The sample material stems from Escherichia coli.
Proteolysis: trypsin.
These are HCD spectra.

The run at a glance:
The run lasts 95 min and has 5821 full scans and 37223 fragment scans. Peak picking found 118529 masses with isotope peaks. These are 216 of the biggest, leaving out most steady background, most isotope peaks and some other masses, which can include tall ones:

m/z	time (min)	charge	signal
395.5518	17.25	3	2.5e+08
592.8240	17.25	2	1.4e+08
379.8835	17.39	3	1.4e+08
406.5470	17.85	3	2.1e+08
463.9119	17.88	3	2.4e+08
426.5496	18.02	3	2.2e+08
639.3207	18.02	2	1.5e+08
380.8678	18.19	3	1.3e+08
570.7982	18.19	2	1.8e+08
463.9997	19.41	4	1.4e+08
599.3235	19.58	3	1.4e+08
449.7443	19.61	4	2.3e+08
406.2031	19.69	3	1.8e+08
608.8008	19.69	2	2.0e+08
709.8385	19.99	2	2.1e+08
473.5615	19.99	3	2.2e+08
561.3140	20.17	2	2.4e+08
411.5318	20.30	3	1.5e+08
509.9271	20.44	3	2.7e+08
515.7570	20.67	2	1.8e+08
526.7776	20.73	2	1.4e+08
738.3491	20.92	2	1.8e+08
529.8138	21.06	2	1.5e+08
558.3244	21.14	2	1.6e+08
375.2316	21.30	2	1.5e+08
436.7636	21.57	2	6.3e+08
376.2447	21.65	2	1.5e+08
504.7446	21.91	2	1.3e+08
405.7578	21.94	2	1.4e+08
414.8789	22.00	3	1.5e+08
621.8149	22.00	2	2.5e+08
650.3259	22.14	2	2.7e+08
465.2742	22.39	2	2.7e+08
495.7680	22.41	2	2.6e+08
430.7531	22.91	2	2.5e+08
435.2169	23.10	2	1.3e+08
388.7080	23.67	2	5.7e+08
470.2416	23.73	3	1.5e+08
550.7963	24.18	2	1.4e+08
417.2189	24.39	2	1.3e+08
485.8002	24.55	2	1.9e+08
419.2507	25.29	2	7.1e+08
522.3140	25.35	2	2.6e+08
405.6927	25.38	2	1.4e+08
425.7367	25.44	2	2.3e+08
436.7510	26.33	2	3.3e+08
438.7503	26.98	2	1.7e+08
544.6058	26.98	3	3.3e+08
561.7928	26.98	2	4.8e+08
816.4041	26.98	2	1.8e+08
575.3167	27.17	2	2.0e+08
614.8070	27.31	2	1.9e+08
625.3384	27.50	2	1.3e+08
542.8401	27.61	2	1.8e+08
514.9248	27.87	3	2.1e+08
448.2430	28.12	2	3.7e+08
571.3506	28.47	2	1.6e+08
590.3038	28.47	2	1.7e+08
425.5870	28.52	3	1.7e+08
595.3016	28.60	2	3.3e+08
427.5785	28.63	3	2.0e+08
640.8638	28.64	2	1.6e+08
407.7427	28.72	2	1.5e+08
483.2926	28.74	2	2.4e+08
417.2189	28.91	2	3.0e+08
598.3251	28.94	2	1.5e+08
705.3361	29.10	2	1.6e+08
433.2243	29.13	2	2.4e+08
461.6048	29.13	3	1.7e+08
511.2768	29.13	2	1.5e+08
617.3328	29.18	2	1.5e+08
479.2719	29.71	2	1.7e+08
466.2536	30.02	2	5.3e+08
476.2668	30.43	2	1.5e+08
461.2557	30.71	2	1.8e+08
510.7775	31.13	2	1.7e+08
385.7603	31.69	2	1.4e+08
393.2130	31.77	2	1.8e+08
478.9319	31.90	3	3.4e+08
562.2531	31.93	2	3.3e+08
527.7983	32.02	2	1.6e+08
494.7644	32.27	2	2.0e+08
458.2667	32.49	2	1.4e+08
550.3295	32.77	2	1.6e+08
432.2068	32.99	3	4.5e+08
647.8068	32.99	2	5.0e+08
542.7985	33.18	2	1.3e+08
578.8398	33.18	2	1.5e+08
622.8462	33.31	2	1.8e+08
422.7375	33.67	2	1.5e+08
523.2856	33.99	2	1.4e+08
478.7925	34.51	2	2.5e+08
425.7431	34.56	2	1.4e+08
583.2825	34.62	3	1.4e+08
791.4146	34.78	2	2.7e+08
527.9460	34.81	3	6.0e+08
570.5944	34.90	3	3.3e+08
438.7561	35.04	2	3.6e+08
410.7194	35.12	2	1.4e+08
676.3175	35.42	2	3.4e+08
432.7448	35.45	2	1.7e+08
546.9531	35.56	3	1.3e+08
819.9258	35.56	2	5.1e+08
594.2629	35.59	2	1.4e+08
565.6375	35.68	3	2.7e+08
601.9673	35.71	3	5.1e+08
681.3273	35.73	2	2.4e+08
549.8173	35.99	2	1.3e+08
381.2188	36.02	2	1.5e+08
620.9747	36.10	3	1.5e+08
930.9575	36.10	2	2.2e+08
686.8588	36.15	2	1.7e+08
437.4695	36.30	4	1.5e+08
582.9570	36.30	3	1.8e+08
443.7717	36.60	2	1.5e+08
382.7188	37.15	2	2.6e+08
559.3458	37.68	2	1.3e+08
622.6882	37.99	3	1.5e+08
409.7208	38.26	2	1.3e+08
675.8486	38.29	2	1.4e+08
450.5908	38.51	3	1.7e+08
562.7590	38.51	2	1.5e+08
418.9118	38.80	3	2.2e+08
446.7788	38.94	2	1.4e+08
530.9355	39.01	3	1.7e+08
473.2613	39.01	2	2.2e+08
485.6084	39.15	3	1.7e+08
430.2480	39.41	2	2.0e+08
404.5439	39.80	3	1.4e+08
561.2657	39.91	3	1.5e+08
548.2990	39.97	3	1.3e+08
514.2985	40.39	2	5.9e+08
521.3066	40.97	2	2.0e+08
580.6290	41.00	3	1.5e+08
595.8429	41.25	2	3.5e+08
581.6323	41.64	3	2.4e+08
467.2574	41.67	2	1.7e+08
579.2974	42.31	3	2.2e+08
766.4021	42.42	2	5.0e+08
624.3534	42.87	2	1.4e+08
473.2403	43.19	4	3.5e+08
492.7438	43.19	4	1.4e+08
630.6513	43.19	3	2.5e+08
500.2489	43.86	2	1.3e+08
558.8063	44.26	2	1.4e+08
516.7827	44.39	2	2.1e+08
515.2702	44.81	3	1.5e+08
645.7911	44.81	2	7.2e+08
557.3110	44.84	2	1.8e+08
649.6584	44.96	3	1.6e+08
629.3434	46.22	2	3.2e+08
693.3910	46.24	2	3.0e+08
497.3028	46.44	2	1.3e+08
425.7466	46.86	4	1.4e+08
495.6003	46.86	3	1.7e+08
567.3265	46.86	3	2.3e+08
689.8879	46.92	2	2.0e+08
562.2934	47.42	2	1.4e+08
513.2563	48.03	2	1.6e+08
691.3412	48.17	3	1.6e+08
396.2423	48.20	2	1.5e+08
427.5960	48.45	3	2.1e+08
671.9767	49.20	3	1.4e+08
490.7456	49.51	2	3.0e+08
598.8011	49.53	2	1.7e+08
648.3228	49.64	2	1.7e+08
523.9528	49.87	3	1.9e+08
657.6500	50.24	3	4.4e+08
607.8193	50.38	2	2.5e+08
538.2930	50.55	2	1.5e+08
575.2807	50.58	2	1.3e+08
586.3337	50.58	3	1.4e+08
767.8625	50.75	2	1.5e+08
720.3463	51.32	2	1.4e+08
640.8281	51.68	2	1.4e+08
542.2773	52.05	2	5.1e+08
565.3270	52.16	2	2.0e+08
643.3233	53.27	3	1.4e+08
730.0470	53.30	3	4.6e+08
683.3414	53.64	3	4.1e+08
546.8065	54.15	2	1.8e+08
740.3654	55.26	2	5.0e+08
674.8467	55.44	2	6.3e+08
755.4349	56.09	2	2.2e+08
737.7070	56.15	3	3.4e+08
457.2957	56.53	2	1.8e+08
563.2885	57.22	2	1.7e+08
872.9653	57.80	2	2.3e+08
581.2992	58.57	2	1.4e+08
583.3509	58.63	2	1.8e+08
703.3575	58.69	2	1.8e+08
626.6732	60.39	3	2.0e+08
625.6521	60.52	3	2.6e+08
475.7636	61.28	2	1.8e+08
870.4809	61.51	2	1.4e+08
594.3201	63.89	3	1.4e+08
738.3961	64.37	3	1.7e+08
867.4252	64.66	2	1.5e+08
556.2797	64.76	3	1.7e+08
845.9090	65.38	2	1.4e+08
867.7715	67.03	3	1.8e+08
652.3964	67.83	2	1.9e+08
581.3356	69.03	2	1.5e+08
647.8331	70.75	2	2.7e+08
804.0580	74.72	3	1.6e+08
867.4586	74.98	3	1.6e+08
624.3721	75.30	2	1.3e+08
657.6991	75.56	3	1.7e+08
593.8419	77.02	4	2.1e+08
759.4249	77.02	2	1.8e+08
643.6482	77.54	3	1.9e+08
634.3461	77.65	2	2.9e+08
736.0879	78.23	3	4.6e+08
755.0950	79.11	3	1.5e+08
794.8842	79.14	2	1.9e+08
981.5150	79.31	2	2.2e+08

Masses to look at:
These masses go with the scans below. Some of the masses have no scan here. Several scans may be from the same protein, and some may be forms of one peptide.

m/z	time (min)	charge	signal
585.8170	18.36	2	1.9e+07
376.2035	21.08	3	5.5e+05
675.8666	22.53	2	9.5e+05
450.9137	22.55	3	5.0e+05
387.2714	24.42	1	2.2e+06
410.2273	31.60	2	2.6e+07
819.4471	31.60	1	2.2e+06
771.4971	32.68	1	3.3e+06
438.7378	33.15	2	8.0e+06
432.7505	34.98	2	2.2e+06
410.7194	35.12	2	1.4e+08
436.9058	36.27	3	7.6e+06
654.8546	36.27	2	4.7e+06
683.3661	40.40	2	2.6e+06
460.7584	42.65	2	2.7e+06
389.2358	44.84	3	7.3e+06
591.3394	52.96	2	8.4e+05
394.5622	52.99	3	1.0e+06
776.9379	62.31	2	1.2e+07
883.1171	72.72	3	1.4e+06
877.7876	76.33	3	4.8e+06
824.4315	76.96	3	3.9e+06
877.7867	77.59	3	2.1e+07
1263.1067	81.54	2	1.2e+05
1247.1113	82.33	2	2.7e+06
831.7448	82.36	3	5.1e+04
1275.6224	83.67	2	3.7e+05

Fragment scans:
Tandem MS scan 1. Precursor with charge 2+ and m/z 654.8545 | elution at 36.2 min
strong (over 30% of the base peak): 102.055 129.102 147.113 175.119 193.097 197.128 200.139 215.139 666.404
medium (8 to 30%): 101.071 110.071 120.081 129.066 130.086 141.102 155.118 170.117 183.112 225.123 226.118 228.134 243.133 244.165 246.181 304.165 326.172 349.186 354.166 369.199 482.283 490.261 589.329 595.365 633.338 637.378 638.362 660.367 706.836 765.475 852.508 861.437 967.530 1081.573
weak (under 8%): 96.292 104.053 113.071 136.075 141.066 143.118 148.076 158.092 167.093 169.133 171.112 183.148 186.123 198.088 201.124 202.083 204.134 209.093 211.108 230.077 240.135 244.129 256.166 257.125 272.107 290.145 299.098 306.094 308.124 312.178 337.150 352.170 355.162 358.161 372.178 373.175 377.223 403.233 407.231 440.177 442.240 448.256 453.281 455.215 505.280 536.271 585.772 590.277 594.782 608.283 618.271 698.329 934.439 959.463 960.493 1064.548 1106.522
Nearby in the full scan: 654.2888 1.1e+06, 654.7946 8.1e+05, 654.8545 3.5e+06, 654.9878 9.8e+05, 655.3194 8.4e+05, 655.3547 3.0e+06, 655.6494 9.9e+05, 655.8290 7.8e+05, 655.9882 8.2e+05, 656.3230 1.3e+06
Candidates, best first:
* NLNDSVALIGHR 99%
Source protein: Propionate kinase (tdcD, Q8XAF1)
Annotated peaks: 110.07: H immonium; 158.09: y1-NH3; 175.12: y1; 200.14: a2; 211.11: b2-NH3; 228.13: b2; 312.18: y2; 352.17: y3-NH3; 369.20: y3; 440.18: b4-NH3; 482.28: y4; 595.37: y5; 666.40: y6; 765.48: y7; 852.51: y8; 967.53: y9; 1064.55: y10-NH3; 1081.57: y10

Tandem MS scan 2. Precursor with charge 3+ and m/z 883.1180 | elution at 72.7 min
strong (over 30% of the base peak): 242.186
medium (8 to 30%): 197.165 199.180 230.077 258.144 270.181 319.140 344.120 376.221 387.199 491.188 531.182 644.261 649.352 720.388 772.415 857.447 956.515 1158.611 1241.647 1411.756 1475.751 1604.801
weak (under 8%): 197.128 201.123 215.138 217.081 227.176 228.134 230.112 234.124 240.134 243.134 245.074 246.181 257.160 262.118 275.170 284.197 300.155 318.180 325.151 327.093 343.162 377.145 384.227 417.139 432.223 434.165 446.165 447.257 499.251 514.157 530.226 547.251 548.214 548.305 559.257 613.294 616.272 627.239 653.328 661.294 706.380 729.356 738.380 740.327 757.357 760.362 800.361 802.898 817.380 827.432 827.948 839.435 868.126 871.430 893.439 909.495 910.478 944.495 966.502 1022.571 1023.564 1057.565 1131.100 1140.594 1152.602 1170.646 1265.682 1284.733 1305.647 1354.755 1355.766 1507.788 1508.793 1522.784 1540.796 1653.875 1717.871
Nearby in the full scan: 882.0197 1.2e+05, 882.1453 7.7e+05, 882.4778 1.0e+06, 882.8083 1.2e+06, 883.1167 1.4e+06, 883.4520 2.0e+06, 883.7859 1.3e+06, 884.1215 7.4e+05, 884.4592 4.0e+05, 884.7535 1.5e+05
Candidates, best first:
* (+57.02)-VINDNFGIIEGLM(+15.99)TTVHATTATQK 75%
Source protein: Glyceraldehyde-3-phosphate dehydrogenase A (gapA, P0A9B4), if the peptide is right
Annotated peaks: 199.18: internal II-CO; 201.12: internal TV; 215.14: internal IE-CO; 227.18: internal II; 228.13: internal IN; 230.08: internal ND; 230.11: internal TQ; 234.12: internal NF-CO; 242.19: a2; 243.13: internal IE; 257.16: y2-H2O; 258.14: y2-NH3; 262.12: internal NF; 270.18: b2; 275.17: y2; 284.20: internal GII; 300.16: internal IEG; 318.18: internal FGI; 319.14: internal NFG; 343.16: internal IND; 344.12: internal NDN; 376.22: y3; 377.15: internal DNF; 384.23: b3; 432.22: internal NFGI; 434.17: internal DNFG; 447.26: y4; 491.19: internal NDNF; 499.25: b4; 548.31: y5; 613.29: b5; 649.35: y6; 653.33: y12++; 706.38: y14-CH4SO++; 720.39: y7; 738.38: y14++; 760.36: b6; 800.36: b7-NH3; 802.90: y15++; 817.38: b7; 839.44: y8-H2O; 857.45: y8; 944.50: y18++; 956.52: y9; 1057.57: y10; 1140.59: y11-H2O; 1158.61: y11; 1241.65: y12-CH4SO; 1305.65: y12; 1411.76: y14-CH4SO; 1475.75: y14; 1540.80: y15-CH4SO; 1604.80: y15; 1653.88: y16-CH4SO; 1717.87: y16

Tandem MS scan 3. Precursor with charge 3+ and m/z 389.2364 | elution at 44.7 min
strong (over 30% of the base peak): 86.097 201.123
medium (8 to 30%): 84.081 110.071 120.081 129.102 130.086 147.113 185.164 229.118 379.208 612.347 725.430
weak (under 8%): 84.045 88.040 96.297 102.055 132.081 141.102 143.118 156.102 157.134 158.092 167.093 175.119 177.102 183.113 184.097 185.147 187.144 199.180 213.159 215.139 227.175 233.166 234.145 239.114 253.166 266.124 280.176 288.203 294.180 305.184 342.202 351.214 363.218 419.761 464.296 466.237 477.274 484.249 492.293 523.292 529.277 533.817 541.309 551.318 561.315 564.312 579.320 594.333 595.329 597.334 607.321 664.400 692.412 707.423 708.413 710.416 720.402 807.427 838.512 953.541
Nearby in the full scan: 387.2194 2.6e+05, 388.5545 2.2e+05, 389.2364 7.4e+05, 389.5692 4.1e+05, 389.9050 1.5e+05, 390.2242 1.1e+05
Candidates, best first:
* VLDLIAH(+57.02)ISK 75%
Source protein: Glyceraldehyde-3-phosphate dehydrogenase A (gapA, P0A9B4), if the peptide is right
Annotated peaks: 84.08: K-NH3 immonium; 86.10: L/I immonium; 88.04: D immonium; 110.07: H immonium; 129.10: y1-H2O; 130.09: y1-NH3; 147.11: y1; 183.11: internal IS-H2O; 185.16: a2; 199.18: internal LI-CO; 201.12: internal IS; 213.16: b2; 227.18: internal LI; 229.12: internal LD; 234.15: y2; 266.12: internal AH(+57.02); 280.18: y7+++; 342.20: internal LDL; 363.22: y6++; 379.21: internal IAH(+57.02); 419.76: y7++; 466.24: internal AH(+57.02)IS; 477.27: y8++; 492.29: internal LIAH(+57.02); 533.82: y9++; 541.31: y4; 594.33: y5-H2O; 612.35: y5; 707.42: y6-H2O; 725.43: y6; 838.51: y7; 953.54: y8

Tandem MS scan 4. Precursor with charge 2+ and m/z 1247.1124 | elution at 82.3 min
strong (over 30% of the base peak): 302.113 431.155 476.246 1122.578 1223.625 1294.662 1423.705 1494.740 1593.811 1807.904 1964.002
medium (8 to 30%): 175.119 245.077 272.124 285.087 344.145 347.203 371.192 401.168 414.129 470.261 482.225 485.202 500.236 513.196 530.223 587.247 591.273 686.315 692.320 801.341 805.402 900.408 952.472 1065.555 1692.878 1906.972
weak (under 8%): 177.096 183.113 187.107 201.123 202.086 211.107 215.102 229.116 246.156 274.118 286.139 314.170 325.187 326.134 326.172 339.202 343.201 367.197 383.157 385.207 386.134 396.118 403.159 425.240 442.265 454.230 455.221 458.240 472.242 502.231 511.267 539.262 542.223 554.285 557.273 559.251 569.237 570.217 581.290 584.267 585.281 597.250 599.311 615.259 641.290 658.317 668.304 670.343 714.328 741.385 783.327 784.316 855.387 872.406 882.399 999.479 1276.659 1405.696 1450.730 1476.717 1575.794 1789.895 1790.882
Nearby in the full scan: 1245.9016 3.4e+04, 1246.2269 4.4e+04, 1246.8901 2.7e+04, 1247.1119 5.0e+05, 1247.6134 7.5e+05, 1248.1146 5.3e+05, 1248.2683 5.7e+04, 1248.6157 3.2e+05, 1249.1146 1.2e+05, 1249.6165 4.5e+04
Candidates, best first:
* WDEVGVDVVAEATGLFLTDETAR 99%
Source protein: Glyceraldehyde-3-phosphate dehydrogenase A (gapA, P0A9B4)
Annotated peaks: 175.12: y1; 187.11: internal VD-CO; 201.12: internal EV-CO; 211.11: internal EV-H2O; 215.10: internal VD; 229.12: internal EV; 245.08: internal DE; 246.16: y2; 272.12: internal GVD; 274.12: a2; 286.14: internal EVG; 302.11: b2; 314.17: internal VDV; 326.13: internal DEV-H2O; 344.15: internal DEV; 347.20: y3; 371.19: internal VGVD; 385.21: internal EVGV; 401.17: internal DEVG; 403.16: a3; 431.16: b3; 458.24: y4-H2O; 476.25: y4; 502.23: a4; 530.22: b4; 559.25: a5; 569.24: b5-H2O; 587.25: b5; 591.27: y5; 658.32: a6; 668.30: b6-H2O; 686.32: b6; 692.32: y6; 783.33: b7-H2O; 801.34: b7; 805.40: y7; 882.40: b8-H2O; 900.41: b8; 952.47: y8; 999.48: b9; 1065.56: y9; 1122.58: y10; 1223.63: y11; 1276.66: y12-H2O; 1294.66: y12; 1405.70: y13-H2O; 1423.71: y13; 1494.74: y14; 1575.79: y15-H2O; 1593.81: y15; 1692.88: y16; 1789.90: y17-H2O; 1790.88: y17-NH3; 1807.90: y17; 1906.97: y18; 1964.00: y19

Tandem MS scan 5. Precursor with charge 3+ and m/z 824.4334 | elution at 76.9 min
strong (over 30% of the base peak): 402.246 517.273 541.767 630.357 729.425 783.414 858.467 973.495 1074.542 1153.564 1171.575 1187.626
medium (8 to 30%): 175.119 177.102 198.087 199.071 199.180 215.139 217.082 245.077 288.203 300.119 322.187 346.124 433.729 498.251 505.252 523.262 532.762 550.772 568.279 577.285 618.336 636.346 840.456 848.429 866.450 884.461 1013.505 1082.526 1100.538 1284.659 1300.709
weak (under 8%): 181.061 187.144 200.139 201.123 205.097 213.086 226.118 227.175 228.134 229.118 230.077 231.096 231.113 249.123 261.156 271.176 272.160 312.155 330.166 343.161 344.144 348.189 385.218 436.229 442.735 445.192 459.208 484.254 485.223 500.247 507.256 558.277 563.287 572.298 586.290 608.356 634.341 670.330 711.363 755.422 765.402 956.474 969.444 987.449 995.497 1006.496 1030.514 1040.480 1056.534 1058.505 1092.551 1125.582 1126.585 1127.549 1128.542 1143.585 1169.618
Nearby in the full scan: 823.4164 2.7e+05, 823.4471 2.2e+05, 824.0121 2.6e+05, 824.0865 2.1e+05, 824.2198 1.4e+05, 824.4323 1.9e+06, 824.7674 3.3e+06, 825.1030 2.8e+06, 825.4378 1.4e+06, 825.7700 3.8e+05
Candidates, best first:
* IAHGGSIFTESAIITDEVIDNIR 99%
Source protein: Propionate kinase (tdcD, Q8XAF1)
Annotated peaks: 175.12: y1; 187.14: internal IT-CO; 199.07: internal ES-H2O; 199.18: internal II-CO; 200.14: internal NI-CO; 201.12: internal SI; 213.09: internal TE-H2O; 215.14: internal IT; 217.08: internal ES; 227.18: internal II; 228.13: internal NI; 229.12: internal EV; 230.08: internal DN; 231.10: internal TE; 231.11: internal FT-H2O; 245.08: internal DE; 249.12: internal FT; 271.18: y2-NH3; 272.16: internal SAI; 288.20: y2; 312.16: internal ITD-H2O; 322.19: b3; 330.17: internal ITD; 343.16: internal IDN; 344.14: internal DEV; 346.12: internal TDE; 348.19: internal SIF; 385.22: y3-NH3; 402.25: y3; 433.73: b9-H2O++; 436.23: b5; 442.74: b9++; 445.19: internal TDEV; 459.21: internal ITDE; 498.25: b10-H2O++; 500.25: y4-NH3; 505.25: b6-H2O; 507.26: b10++; 517.27: y4; 523.26: b6; 541.77: b11-H2O++; 550.77: b11++; 577.29: b12-H2O++; 586.29: b12++; 618.34: b7-H2O; 630.36: y5; 636.35: b7; 729.43: y6; 755.42: a8; 765.40: b8-H2O; 783.41: b8; 840.46: y7-H2O; 858.47: y7; 866.45: b9-H2O; 884.46: b9; 956.47: y8-NH3; 973.50: y8; 995.50: b10-H2O; 1013.51: b10; 1056.53: y9-H2O; 1074.54: y9; 1082.53: b11-H2O; 1092.55: b21++; 1100.54: b11; 1143.59: a12; 1153.56: b12-H2O; 1169.62: y10-H2O; 1171.58: b12; 1187.63: y10; 1284.66: b13; 1300.71: y11

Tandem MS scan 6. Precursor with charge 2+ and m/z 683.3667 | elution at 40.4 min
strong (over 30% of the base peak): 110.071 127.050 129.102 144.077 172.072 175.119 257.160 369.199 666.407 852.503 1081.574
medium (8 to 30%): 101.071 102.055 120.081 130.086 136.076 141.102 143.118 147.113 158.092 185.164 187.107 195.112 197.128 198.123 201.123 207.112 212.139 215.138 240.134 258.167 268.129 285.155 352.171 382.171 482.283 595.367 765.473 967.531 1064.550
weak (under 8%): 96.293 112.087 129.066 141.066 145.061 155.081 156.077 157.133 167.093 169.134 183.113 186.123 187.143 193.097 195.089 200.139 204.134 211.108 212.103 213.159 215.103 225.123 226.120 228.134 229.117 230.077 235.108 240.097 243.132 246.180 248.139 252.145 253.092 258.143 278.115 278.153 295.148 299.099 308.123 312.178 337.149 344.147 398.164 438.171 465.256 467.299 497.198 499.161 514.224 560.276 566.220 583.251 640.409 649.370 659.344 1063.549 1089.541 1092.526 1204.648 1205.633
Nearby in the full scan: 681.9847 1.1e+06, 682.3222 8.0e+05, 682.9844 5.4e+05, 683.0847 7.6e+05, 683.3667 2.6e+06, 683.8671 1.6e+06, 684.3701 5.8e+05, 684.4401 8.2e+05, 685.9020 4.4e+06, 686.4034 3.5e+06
Against scan 1, the neutral mass is about 57.02 Da heavier. The peaks in common include scan 1's y3, y4, y5, y6, y7, y8, y9 and y10. Shifted by that mass: scan 1's b2 to 285.16.
Candidates, best first:
* (+57.02)-NLNDSVALIGHR 75%
Source protein: Propionate kinase (tdcD, Q8XAF1), if the peptide is right
Annotated peaks: 110.07: H immonium; 112.09: R-NH3 immonium; 144.08: a1; 158.09: y1-NH3; 167.09: internal GH-CO; 172.07: b1; 175.12: y1; 187.11: internal SV; 195.09: internal GH; 200.14: internal LN-CO; 228.13: internal LN; 230.08: internal ND; 240.13: internal SVA-H2O; 257.16: a2; 258.14: internal SVA; 268.13: b2-NH3; 285.16: b2; 295.15: y2-NH3; 312.18: y2; 352.17: y3-NH3; 369.20: y3; 382.17: b3-NH3; 465.26: y4-NH3; 482.28: y4; 497.20: b4-NH3; 514.22: b4; 583.25: b5-H2O; 595.37: y5; 666.41: y6; 765.47: y7; 852.50: y8; 967.53: y9; 1064.55: y10-NH3; 1081.57: y10

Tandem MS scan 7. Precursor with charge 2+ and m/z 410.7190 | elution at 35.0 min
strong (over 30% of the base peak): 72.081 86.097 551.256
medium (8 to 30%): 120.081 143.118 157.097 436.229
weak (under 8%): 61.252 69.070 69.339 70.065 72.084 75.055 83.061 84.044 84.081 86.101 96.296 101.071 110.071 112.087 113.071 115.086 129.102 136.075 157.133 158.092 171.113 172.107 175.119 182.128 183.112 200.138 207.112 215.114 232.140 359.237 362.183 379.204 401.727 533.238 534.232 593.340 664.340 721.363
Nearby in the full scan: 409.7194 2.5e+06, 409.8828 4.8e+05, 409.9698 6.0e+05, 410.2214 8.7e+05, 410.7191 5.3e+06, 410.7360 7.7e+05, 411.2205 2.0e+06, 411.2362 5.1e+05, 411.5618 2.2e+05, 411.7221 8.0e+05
Candidates, best first:
* VGIN(+0.98)GFGR 99%
Source protein: Glyceraldehyde-3-phosphate dehydrogenase A (gapA, P0A9B4) (or a close relative)
Annotated peaks: 72.08: V immonium; 86.10: L/I immonium; 112.09: R-NH3 immonium; 120.08: F immonium; 129.10: a2; 143.12: internal GI-CO; 157.10: b2; 158.09: y1-NH3; 171.11: internal GI; 175.12: y1; 215.11: y2-NH3; 232.14: y2; 362.18: y3-NH3; 379.20: y3; 436.23: y4; 534.23: y5-NH3; 551.26: y5; 664.34: y6; 721.36: y7

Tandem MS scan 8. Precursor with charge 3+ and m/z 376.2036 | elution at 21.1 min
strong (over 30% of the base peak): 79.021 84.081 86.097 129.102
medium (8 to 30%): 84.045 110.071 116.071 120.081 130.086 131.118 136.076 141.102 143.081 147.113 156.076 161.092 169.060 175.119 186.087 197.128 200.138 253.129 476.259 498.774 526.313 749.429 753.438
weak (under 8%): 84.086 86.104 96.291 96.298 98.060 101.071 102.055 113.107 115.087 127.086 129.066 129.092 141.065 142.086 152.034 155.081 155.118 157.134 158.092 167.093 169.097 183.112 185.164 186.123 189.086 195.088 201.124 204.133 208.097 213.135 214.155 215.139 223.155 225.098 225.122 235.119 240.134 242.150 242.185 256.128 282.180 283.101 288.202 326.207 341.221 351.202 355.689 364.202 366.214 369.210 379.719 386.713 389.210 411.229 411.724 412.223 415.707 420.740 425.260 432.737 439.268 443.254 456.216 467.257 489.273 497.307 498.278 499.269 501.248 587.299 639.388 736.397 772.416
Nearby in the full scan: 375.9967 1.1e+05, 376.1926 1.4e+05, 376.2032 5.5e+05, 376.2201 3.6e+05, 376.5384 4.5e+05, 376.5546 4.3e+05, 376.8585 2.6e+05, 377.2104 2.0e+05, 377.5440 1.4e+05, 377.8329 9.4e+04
Candidates, best first:
* STGQNLTHLR 99%
Source protein: Glutathione/L-cysteine transport system ATP-binding/permease protein CydC (cydC, P23886)
Annotated peaks: 84.05: Q-NH3 immonium; 86.10: L/I immonium; 101.07: Q immonium; 110.07: H immonium; 158.09: y1-NH3; 161.09: a2; 175.12: y1; 189.09: b2; 213.14: y3++; 288.20: y2; 425.26: y3; 432.74: y7-NH3++; 526.31: y4; 639.39: y5; 736.40: y6-NH3; 753.44: y6

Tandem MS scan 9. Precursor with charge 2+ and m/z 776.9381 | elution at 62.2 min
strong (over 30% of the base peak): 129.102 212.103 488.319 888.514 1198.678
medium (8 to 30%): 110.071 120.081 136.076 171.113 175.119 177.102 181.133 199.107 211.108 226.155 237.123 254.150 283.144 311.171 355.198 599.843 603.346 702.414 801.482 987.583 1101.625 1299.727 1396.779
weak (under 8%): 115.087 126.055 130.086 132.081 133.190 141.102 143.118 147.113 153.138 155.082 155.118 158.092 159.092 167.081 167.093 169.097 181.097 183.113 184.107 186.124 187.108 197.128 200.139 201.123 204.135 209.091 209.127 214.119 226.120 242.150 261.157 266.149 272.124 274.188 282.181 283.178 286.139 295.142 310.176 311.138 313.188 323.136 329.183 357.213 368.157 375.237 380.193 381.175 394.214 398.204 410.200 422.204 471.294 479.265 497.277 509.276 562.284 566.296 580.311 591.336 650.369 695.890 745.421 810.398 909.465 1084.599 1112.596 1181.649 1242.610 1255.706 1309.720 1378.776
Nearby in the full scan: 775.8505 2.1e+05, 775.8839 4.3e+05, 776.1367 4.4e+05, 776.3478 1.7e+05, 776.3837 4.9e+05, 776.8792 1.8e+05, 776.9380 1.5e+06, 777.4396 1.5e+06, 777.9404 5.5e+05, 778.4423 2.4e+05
Candidates, best first:
* (+57.02)-VPTPNVSVVDLTVR 85%
Source protein: Glyceraldehyde-3-phosphate dehydrogenase A (gapA, P0A9B4)
Annotated peaks: 129.10: a1; 158.09: y1-NH3; 169.10: internal VS-H2O; 171.11: internal PT-CO; 175.12: y1; 181.10: internal PT-H2O; 183.11: internal TV-H2O; 184.11: internal PN-CO; 186.12: internal NV-CO; 187.11: internal VS; 199.11: internal PT; 201.12: internal TV; 212.10: internal PN; 214.12: internal NV; 226.16: a2; 254.15: b2; 274.19: y2; 311.17: internal PNV; 355.20: b3; 375.24: y3; 398.20: internal PNVS; 410.20: internal PTPN; 471.29: y4-NH3; 488.32: y4; 566.30: b5; 591.34: y11-NH3++; 599.84: y11++; 603.35: y5; 650.37: y12++; 702.41: y6; 801.48: y7; 888.51: y8; 987.58: y9; 1084.60: y10-NH3; 1101.63: y10; 1181.65: y11-NH3; 1198.68: y11; 1299.73: y12; 1396.78: y13

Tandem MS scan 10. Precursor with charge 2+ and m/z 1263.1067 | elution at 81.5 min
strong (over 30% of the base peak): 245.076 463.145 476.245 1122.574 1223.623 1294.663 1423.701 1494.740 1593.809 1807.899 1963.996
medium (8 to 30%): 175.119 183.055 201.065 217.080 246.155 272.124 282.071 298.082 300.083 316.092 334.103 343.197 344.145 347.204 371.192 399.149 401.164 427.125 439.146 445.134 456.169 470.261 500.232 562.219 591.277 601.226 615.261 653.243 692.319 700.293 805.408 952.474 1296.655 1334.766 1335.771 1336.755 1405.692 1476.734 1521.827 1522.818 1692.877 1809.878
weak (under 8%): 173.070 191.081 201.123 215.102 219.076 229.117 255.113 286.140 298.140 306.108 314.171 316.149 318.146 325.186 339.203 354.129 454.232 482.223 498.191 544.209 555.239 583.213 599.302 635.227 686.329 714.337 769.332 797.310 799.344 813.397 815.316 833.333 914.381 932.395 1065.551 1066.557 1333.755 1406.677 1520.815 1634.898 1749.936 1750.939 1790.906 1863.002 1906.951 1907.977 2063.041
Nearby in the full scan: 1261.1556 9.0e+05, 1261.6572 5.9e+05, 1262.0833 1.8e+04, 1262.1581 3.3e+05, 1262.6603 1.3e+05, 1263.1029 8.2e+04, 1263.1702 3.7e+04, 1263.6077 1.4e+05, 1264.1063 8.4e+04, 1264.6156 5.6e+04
Against scan 4, the neutral mass is about 31.99 Da heavier. Shared peaks include that scan's y12, y13, y14, y15, y16, y17, y18 and y19. Shifted by that mass: that scan's b2 to 334.10, b3 to 463.15, b4 to 562.22, b7 to 833.33, b8 to 932.40.
Candidates, best first:
* W(+31.99)DEVGVDVVAEATGLFLTDETAR 90%
Source protein: Glyceraldehyde-3-phosphate dehydrogenase A (gapA, P0A9B4)
Annotated peaks: 175.12: y1; 191.08: a1; 201.12: internal EV-CO; 215.10: internal VD; 217.08: internal TD; 229.12: internal EV; 245.08: internal DE; 246.16: y2; 272.12: internal GVD; 286.14: internal EVG; 306.11: a2; 314.17: internal VDV; 316.09: b2-H2O; 334.10: b2; 343.20: internal ATGL; 344.15: internal DEV; 347.20: y3; 371.19: internal VGVD; 401.16: internal DEVG; 445.13: b3-H2O; 463.15: b3; 476.25: y4; 544.21: b4-H2O; 562.22: b4; 591.28: y5; 601.23: b5-H2O; 692.32: y6; 700.29: b6-H2O; 805.41: y7; 815.32: b7-H2O; 833.33: b7; 914.38: b8-H2O; 932.40: b8; 952.47: y8; 1065.55: y9; 1066.56: y9 isotope; 1122.57: y10; 1223.62: y11; 1294.66: y12; 1405.69: y13-H2O; 1406.68: y13-NH3; 1423.70: y13; 1476.73: y14-H2O; 1494.74: y14; 1593.81: y15; 1692.88: y16; 1807.90: y17; 1906.95: y18; 1964.00: y19; 2063.04: y20

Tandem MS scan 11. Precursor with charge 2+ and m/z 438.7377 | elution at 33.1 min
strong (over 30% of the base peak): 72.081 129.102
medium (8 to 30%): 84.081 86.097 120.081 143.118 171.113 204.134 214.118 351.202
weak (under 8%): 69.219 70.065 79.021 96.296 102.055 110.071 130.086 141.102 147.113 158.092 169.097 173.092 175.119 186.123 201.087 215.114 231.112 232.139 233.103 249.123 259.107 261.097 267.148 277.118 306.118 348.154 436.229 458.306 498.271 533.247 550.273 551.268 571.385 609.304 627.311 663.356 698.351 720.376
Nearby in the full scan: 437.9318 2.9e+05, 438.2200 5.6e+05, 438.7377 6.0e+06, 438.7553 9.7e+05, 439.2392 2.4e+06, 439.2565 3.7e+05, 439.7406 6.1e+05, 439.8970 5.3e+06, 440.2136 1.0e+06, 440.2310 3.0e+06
Compared with scan 7, this peptide measures about 56.04 Da heavier. Shared peaks include that scan's y1, y2 and y4. Shifted by that mass: scan 7's y6 to 720.38 (y7 here).
Candidates, best first:
* (+57.02)-VGINGFGR 75%
Source protein: Glyceraldehyde-3-phosphate dehydrogenase A (gapA, P0A9B4) (or a close relative), if the peptide is right
Annotated peaks: 72.08: V immonium; 86.10: L/I immonium; 120.08: F immonium; 129.10: a1; 143.12: internal GI-CO; 158.09: y1-NH3; 171.11: internal GI; 175.12: y1; 186.12: a2; 214.12: b2; 215.11: y2-NH3; 232.14: y2; 436.23: y4; 498.27: b5; 533.25: y5-NH3; 550.27: y5; 663.36: y6; 720.38: y7

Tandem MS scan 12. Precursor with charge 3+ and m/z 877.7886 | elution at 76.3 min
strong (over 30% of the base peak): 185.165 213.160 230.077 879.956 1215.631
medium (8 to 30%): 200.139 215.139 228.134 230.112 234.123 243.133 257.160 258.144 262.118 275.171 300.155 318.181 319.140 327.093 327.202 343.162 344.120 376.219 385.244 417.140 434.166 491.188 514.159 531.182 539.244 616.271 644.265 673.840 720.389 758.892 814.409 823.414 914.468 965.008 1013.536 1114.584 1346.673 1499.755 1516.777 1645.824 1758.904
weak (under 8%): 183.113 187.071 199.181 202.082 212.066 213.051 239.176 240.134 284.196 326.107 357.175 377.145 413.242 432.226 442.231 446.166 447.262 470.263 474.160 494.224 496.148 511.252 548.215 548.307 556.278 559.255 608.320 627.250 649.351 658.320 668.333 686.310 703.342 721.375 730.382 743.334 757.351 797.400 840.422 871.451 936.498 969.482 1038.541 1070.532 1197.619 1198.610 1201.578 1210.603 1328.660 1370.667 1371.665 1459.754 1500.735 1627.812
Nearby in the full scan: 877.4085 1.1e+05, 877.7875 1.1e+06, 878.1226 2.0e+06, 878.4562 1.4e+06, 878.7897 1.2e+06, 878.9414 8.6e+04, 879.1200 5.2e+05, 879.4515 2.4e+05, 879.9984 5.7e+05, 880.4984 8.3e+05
Candidates, best first:
* VINDNFGIIEGLMTTVH(+57.02)ATTATQK 90%
Source protein: Glyceraldehyde-3-phosphate dehydrogenase A (gapA, P0A9B4)
Annotated peaks: 185.17: a2; 187.07: internal EG; 200.14: internal IN-CO; 202.08: internal ND-CO; 213.16: b2; 215.14: internal IE-CO; 228.13: internal IN; 230.08: internal ND; 230.11: internal TQ; 234.12: internal NF-CO; 243.13: internal IE; 257.16: y2-H2O; 258.14: y2-NH3; 262.12: internal NF; 275.17: y2; 284.20: internal GII; 300.16: internal IEG; 318.18: internal FGI; 319.14: internal NFG; 327.20: b3; 343.16: internal IND; 344.12: internal NDN; 376.22: y3; 377.15: internal DNF; 413.24: internal GIIE; 432.23: internal NFGI; 434.17: internal DNFG; 442.23: b4; 491.19: internal NDNF; 539.24: b5-NH3; 548.31: y5; 556.28: b5; 608.32: y11++; 649.35: y6; 673.84: y12++; 686.31: b6-NH3; 703.34: b6; 720.39: y7; 721.38: y13-H2O++; 730.38: y13++; 743.33: b7-NH3; 758.89: y14++; 814.41: y15-H2O++; 823.41: y15++; 871.45: y16-NH3++; 879.96: y16++; 914.47: y8; 936.50: y17++; 965.01: y18++; 1013.54: y9; 1038.54: y19++; 1114.58: y10; 1197.62: y11-H2O; 1198.61: y11-NH3; 1201.58: y22-NH3++; 1215.63: y11; 1328.66: y12-H2O; 1346.67: y12; 1459.75: y13; 1499.76: b14-H2O; 1500.74: b14-NH3; 1516.78: y14; 1627.81: y15-H2O; 1645.82: y15; 1758.90: y16

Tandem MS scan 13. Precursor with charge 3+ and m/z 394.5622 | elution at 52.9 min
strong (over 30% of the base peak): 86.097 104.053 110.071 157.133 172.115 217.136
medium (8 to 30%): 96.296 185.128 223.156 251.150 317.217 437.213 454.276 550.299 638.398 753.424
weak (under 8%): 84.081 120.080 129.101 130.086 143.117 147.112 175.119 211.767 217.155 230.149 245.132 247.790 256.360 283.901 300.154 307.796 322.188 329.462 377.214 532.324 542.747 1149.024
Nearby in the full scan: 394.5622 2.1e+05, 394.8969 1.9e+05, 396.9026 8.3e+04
Candidates, best first:
* MIALDAIHLGK 99%
Source protein: Propionate kinase (tdcD, Q8XAF1)
Annotated peaks: 84.08: K-NH3 immonium; 86.10: L/I immonium; 104.05: M immonium; 110.07: H immonium; 129.10: y1-H2O; 130.09: y1-NH3; 147.11: y1; 157.13: internal IA-CO; 185.13: internal IA; 217.14: a2; 223.16: internal IH-CO; 245.13: b2; 251.15: internal IH; 300.15: internal ALD; 317.22: y3; 322.19: internal AIH; 377.21: y7++; 437.21: internal DAIH; 454.28: y4; 638.40: y6; 753.42: y7

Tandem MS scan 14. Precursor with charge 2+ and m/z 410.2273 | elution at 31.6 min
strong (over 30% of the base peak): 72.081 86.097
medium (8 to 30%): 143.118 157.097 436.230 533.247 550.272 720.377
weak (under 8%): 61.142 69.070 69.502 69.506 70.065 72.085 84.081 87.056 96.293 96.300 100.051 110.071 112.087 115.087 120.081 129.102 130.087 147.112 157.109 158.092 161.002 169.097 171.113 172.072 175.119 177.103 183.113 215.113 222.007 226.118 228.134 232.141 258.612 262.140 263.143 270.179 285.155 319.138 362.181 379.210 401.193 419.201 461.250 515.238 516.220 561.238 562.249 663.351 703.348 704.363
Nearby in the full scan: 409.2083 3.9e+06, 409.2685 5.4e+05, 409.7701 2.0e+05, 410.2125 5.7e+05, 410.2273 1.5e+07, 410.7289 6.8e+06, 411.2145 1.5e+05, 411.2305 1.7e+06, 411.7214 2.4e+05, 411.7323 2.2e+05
Relative to scan 7, this peptide measures about 0.98 Da lighter. Shared peaks include that scan's b2, y1, y2, y3 and y4. Moved by the same mass: that scan's y5 to 550.27, y6 to 663.35, y7 to 720.38.
Candidates, best first:
* VGINGFGR 99%
Source protein: Glyceraldehyde-3-phosphate dehydrogenase A (gapA, P0A9B4) (or a close relative)
Annotated peaks: 72.08: V immonium; 86.10: L/I immonium; 87.06: N immonium; 112.09: R-NH3 immonium; 120.08: F immonium; 129.10: a2; 143.12: internal GI-CO; 157.10: b2; 157.11: y1-H2O; 158.09: y1-NH3; 171.11: internal GI; 172.07: internal NG; 175.12: y1; 215.11: y2-NH3; 228.13: internal IN; 232.14: y2; 270.18: b3; 285.16: internal GIN; 319.14: internal NGF; 362.18: y3-NH3; 379.21: y3; 419.20: y4-NH3; 436.23: y4; 533.25: y5-NH3; 550.27: y5; 663.35: y6; 703.35: y7-NH3; 720.38: y7

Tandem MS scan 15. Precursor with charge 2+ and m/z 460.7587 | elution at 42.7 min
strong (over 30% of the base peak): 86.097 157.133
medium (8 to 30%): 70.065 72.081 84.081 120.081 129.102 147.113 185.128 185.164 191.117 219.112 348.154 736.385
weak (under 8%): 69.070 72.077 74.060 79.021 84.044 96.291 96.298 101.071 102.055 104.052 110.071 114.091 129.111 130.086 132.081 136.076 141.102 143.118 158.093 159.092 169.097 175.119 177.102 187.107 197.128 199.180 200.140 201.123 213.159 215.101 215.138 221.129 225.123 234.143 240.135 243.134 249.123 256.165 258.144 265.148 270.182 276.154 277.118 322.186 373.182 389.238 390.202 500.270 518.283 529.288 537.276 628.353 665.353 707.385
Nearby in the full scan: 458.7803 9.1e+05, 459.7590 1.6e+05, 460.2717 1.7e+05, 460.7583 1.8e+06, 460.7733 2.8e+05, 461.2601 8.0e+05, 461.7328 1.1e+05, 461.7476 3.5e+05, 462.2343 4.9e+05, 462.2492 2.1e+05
Candidates, best first:
* AIAFELEK 99%
Source protein: Propionate kinase (tdcD, Q8XAF1)
Annotated peaks: 84.04: E-H2O immonium; 84.08: K-NH3 immonium; 86.10: L/I immonium; 102.06: E immonium; 120.08: F immonium; 129.10: y1-H2O; 130.09: y1-NH3; 147.11: y1; 157.13: a2; 185.13: b2; 191.12: internal AF-CO; 215.14: internal EL-CO; 219.11: internal AF; 225.12: internal EL-H2O; 243.13: internal EL; 249.12: internal FE-CO; 256.17: b3; 258.14: y2-H2O; 276.15: y2; 277.12: internal FE; 348.15: internal AFE; 389.24: y3; 390.20: internal FEL; 500.27: y4-H2O; 518.28: y4; 665.35: y5; 736.39: y6

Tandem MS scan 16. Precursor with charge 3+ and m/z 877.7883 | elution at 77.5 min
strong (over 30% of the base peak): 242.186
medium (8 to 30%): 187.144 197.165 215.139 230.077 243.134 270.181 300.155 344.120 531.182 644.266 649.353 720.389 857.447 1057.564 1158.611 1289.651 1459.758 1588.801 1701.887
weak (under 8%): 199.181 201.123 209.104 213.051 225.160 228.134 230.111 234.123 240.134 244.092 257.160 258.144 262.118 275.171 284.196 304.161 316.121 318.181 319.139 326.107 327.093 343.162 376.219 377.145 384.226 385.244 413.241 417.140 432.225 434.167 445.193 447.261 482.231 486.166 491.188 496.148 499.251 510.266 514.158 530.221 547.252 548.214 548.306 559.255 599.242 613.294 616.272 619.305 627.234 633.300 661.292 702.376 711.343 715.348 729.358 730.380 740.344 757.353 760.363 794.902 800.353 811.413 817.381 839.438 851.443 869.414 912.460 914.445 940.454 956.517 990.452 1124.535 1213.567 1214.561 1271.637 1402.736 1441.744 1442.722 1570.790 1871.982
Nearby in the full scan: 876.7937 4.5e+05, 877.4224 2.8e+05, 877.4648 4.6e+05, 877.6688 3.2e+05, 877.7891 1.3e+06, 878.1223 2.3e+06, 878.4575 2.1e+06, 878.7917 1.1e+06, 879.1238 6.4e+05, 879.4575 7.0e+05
Same precursor as scan 12. A modification may sit on another residue here, which would move the fragments between the two sites. The peaks in common include that scan's y2, y3, y5, y6 and y7.
Candidates, best first:
* (+57.02)-VINDNFGIIEGLMTTVHATTATQK 70%
Source protein: Glyceraldehyde-3-phosphate dehydrogenase A (gapA, P0A9B4), if the peptide is right
Annotated peaks: 201.12: internal TV; 209.10: internal HA; 215.14: internal IE-CO; 228.13: internal IN; 230.08: internal ND; 230.11: internal TQ; 234.12: internal NF-CO; 242.19: a2; 243.13: internal IE; 257.16: y2-H2O; 258.14: y2-NH3; 262.12: internal NF; 270.18: b2; 275.17: y2; 284.20: internal GII; 300.16: internal IEG; 318.18: internal FGI; 319.14: internal NFG; 343.16: internal IND; 344.12: internal NDN; 376.22: y3; 377.15: internal DNF; 384.23: b3; 413.24: internal GIIE; 432.23: internal NFGI; 434.17: internal DNFG; 447.26: y4; 491.19: internal NDNF; 499.25: b4; 548.31: y5; 613.29: b5; 649.35: y6; 702.38: y7-H2O; 720.39: y7; 730.38: y14++; 760.36: b6; 794.90: y15++; 800.35: b7-NH3; 817.38: b7; 839.44: y8-H2O; 851.44: y16++; 857.45: y8; 912.46: b8-H2O; 956.52: y9; 1057.56: y10; 1158.61: y11; 1271.64: y12-H2O; 1289.65: y12; 1402.74: y13; 1441.74: y14-H2O; 1442.72: y14-NH3; 1459.76: y14; 1570.79: y15-H2O; 1588.80: y15; 1701.89: y16; 1871.98: y18

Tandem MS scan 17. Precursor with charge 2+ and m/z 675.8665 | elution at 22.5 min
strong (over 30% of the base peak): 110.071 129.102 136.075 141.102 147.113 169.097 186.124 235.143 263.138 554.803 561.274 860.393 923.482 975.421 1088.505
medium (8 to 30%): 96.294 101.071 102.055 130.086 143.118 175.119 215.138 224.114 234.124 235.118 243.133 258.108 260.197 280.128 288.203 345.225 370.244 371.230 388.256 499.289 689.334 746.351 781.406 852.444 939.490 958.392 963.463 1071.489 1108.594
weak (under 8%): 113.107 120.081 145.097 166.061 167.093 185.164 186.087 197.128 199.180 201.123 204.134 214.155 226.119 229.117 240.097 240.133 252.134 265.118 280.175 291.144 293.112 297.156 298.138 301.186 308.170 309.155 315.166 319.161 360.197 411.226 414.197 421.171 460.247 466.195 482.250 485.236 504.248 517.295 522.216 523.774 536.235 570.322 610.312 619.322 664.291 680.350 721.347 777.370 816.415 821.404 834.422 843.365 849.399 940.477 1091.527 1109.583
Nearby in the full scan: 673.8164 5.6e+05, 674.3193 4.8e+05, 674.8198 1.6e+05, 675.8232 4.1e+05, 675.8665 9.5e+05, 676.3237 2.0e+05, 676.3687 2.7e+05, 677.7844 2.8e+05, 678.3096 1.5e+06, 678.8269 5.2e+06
Candidates, best first:
* LEK(+57.02)AATYEQIK 90%
Source protein: Glyceraldehyde-3-phosphate dehydrogenase A (gapA, P0A9B4)
Annotated peaks: 101.07: Q immonium; 102.06: E immonium; 129.10: y1-H2O; 130.09: y1-NH3; 136.08: Y immonium; 147.11: y1; 215.14: a2; 243.13: b2; 260.20: y2; 370.24: y3-H2O; 371.23: y3-NH3; 388.26: y3; 411.23: b3-NH3; 421.17: internal YEQ; 482.25: b8++; 499.29: b4; 517.30: y4; 522.22: internal TYEQ; 554.80: y9++; 570.32: b5; 610.31: y10-H2O++; 619.32: y10++; 680.35: y5; 781.41: y6; 816.42: b7-H2O; 834.42: b7; 852.44: y7; 923.48: y8; 963.46: b8; 1091.53: b9; 1108.59: y9

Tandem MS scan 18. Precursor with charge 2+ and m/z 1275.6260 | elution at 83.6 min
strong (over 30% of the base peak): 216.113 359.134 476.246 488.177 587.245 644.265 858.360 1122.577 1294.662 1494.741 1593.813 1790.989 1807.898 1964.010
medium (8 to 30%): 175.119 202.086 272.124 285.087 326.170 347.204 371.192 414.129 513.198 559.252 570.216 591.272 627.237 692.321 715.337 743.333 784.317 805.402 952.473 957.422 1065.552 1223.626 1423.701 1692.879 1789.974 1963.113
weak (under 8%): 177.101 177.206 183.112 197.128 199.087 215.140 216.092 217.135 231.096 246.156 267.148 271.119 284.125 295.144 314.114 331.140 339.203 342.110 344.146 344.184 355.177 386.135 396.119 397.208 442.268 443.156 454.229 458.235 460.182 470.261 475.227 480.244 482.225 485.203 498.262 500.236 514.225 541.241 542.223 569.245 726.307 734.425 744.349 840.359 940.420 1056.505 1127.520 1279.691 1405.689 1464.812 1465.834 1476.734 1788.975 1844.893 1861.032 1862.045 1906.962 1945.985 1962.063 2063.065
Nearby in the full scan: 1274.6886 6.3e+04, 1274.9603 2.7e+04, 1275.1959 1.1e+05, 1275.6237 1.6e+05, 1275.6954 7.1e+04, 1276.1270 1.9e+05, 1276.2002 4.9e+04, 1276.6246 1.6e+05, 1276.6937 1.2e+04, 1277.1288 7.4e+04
Compared with scan 4, this peptide measures about 57.03 Da heavier. Recurring here: that scan's y12, y13, y14, y15, y16, y17, y18 and y19. Shifted by that mass: that scan's b2 to 359.13, b3 to 488.18, b4 to 587.25, b5 to 644.27, b6 to 743.33.
Candidates, best first:
* (+57.02)-WDEVGVDVVAEATGLFLTDETAR 70%
Source protein: Glyceraldehyde-3-phosphate dehydrogenase A (gapA, P0A9B4), if the peptide is right
Annotated peaks: 175.12: y1; 197.13: internal LT-H2O; 215.14: internal LT; 216.11: a1; 231.10: internal ET; 246.16: y2; 272.12: internal GVD; 331.14: a2; 344.15: internal DEV; 347.20: y3; 359.13: b2; 371.19: internal VGVD; 458.24: y4-H2O; 460.18: a3; 476.25: y4; 488.18: b3; 559.25: a4; 587.25: b4; 591.27: y5; 644.27: b5; 692.32: y6; 715.34: a6; 743.33: b6; 805.40: y7; 840.36: b7-H2O; 858.36: b7; 952.47: y8; 957.42: b8; 1056.51: b9; 1065.55: y9; 1122.58: y10; 1223.63: y11; 1294.66: y12; 1405.69: y13-H2O; 1423.70: y13; 1476.73: y14-H2O; 1494.74: y14; 1593.81: y15; 1692.88: y16; 1807.90: y17; 1906.96: y18; 1945.99: y19-H2O; 1964.01: y19; 2063.07: y20

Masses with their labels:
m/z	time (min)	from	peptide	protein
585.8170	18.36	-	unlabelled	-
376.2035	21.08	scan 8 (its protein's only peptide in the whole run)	STGQNLTHLR	cydC (rests on one peptide)
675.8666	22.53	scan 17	LEK(+57.02)AATYEQIK	gapA
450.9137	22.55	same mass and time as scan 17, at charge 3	LEK(+57.02)AATYEQIK	gapA
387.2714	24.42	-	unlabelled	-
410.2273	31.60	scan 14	VGINGFGR	gapA (or a close relative)
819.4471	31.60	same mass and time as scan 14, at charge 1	VGINGFGR	gapA (or a close relative)
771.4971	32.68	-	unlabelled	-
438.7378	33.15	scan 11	(+57.02)-VGINGFGR (uncertain)	gapA (or a close relative), if the peptide is right
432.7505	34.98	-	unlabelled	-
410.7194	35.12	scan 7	VGIN(+0.98)GFGR	gapA (or a close relative)
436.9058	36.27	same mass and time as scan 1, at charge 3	NLNDSVALIGHR	tdcD
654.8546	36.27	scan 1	NLNDSVALIGHR	tdcD
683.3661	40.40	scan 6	(+57.02)-NLNDSVALIGHR (uncertain)	tdcD, if the peptide is right
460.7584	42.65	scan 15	AIAFELEK	tdcD
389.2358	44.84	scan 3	VLDLIAH(+57.02)ISK (uncertain)	gapA, if the peptide is right
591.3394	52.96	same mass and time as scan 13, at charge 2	MIALDAIHLGK	tdcD
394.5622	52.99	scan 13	MIALDAIHLGK	tdcD
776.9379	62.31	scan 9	(+57.02)-VPTPNVSVVDLTVR	gapA
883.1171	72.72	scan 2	(+57.02)-VINDNFGIIEGLM(+15.99)TTVHATTATQK (uncertain)	gapA, if the peptide is right
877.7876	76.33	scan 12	VINDNFGIIEGLMTTVH(+57.02)ATTATQK	gapA
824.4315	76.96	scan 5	IAHGGSIFTESAIITDEVIDNIR	tdcD
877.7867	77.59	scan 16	(+57.02)-VINDNFGIIEGLMTTVHATTATQK (uncertain)	gapA, if the peptide is right
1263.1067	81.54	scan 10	W(+31.99)DEVGVDVVAEATGLFLTDETAR	gapA
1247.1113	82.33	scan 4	WDEVGVDVVAEATGLFLTDETAR	gapA
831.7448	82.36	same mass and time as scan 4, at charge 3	WDEVGVDVVAEATGLFLTDETAR	gapA
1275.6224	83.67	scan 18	(+57.02)-WDEVGVDVVAEATGLFLTDETAR (uncertain)	gapA, if the peptide is right

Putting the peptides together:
- Scans 1, 5, 13 and 15: 4 peptides of Propionate kinase (tdcD, Q8XAF1). These scans cover residues 66-73, 75-109 and 384-394 of its 402 residues. Scan 6 may belong here too.
- Scans 4, 7, 9, 10, 12, 14 and 17: 5 peptides of Glyceraldehyde-3-phosphate dehydrogenase A (gapA, P0A9B4). These scans cover residues 5-12, 85-107, 161-184 and 233-257 of its 331 residues. 1 of the peptides could also come from a close relative. Scans 2, 3, 11, 16 and 18 may belong here too.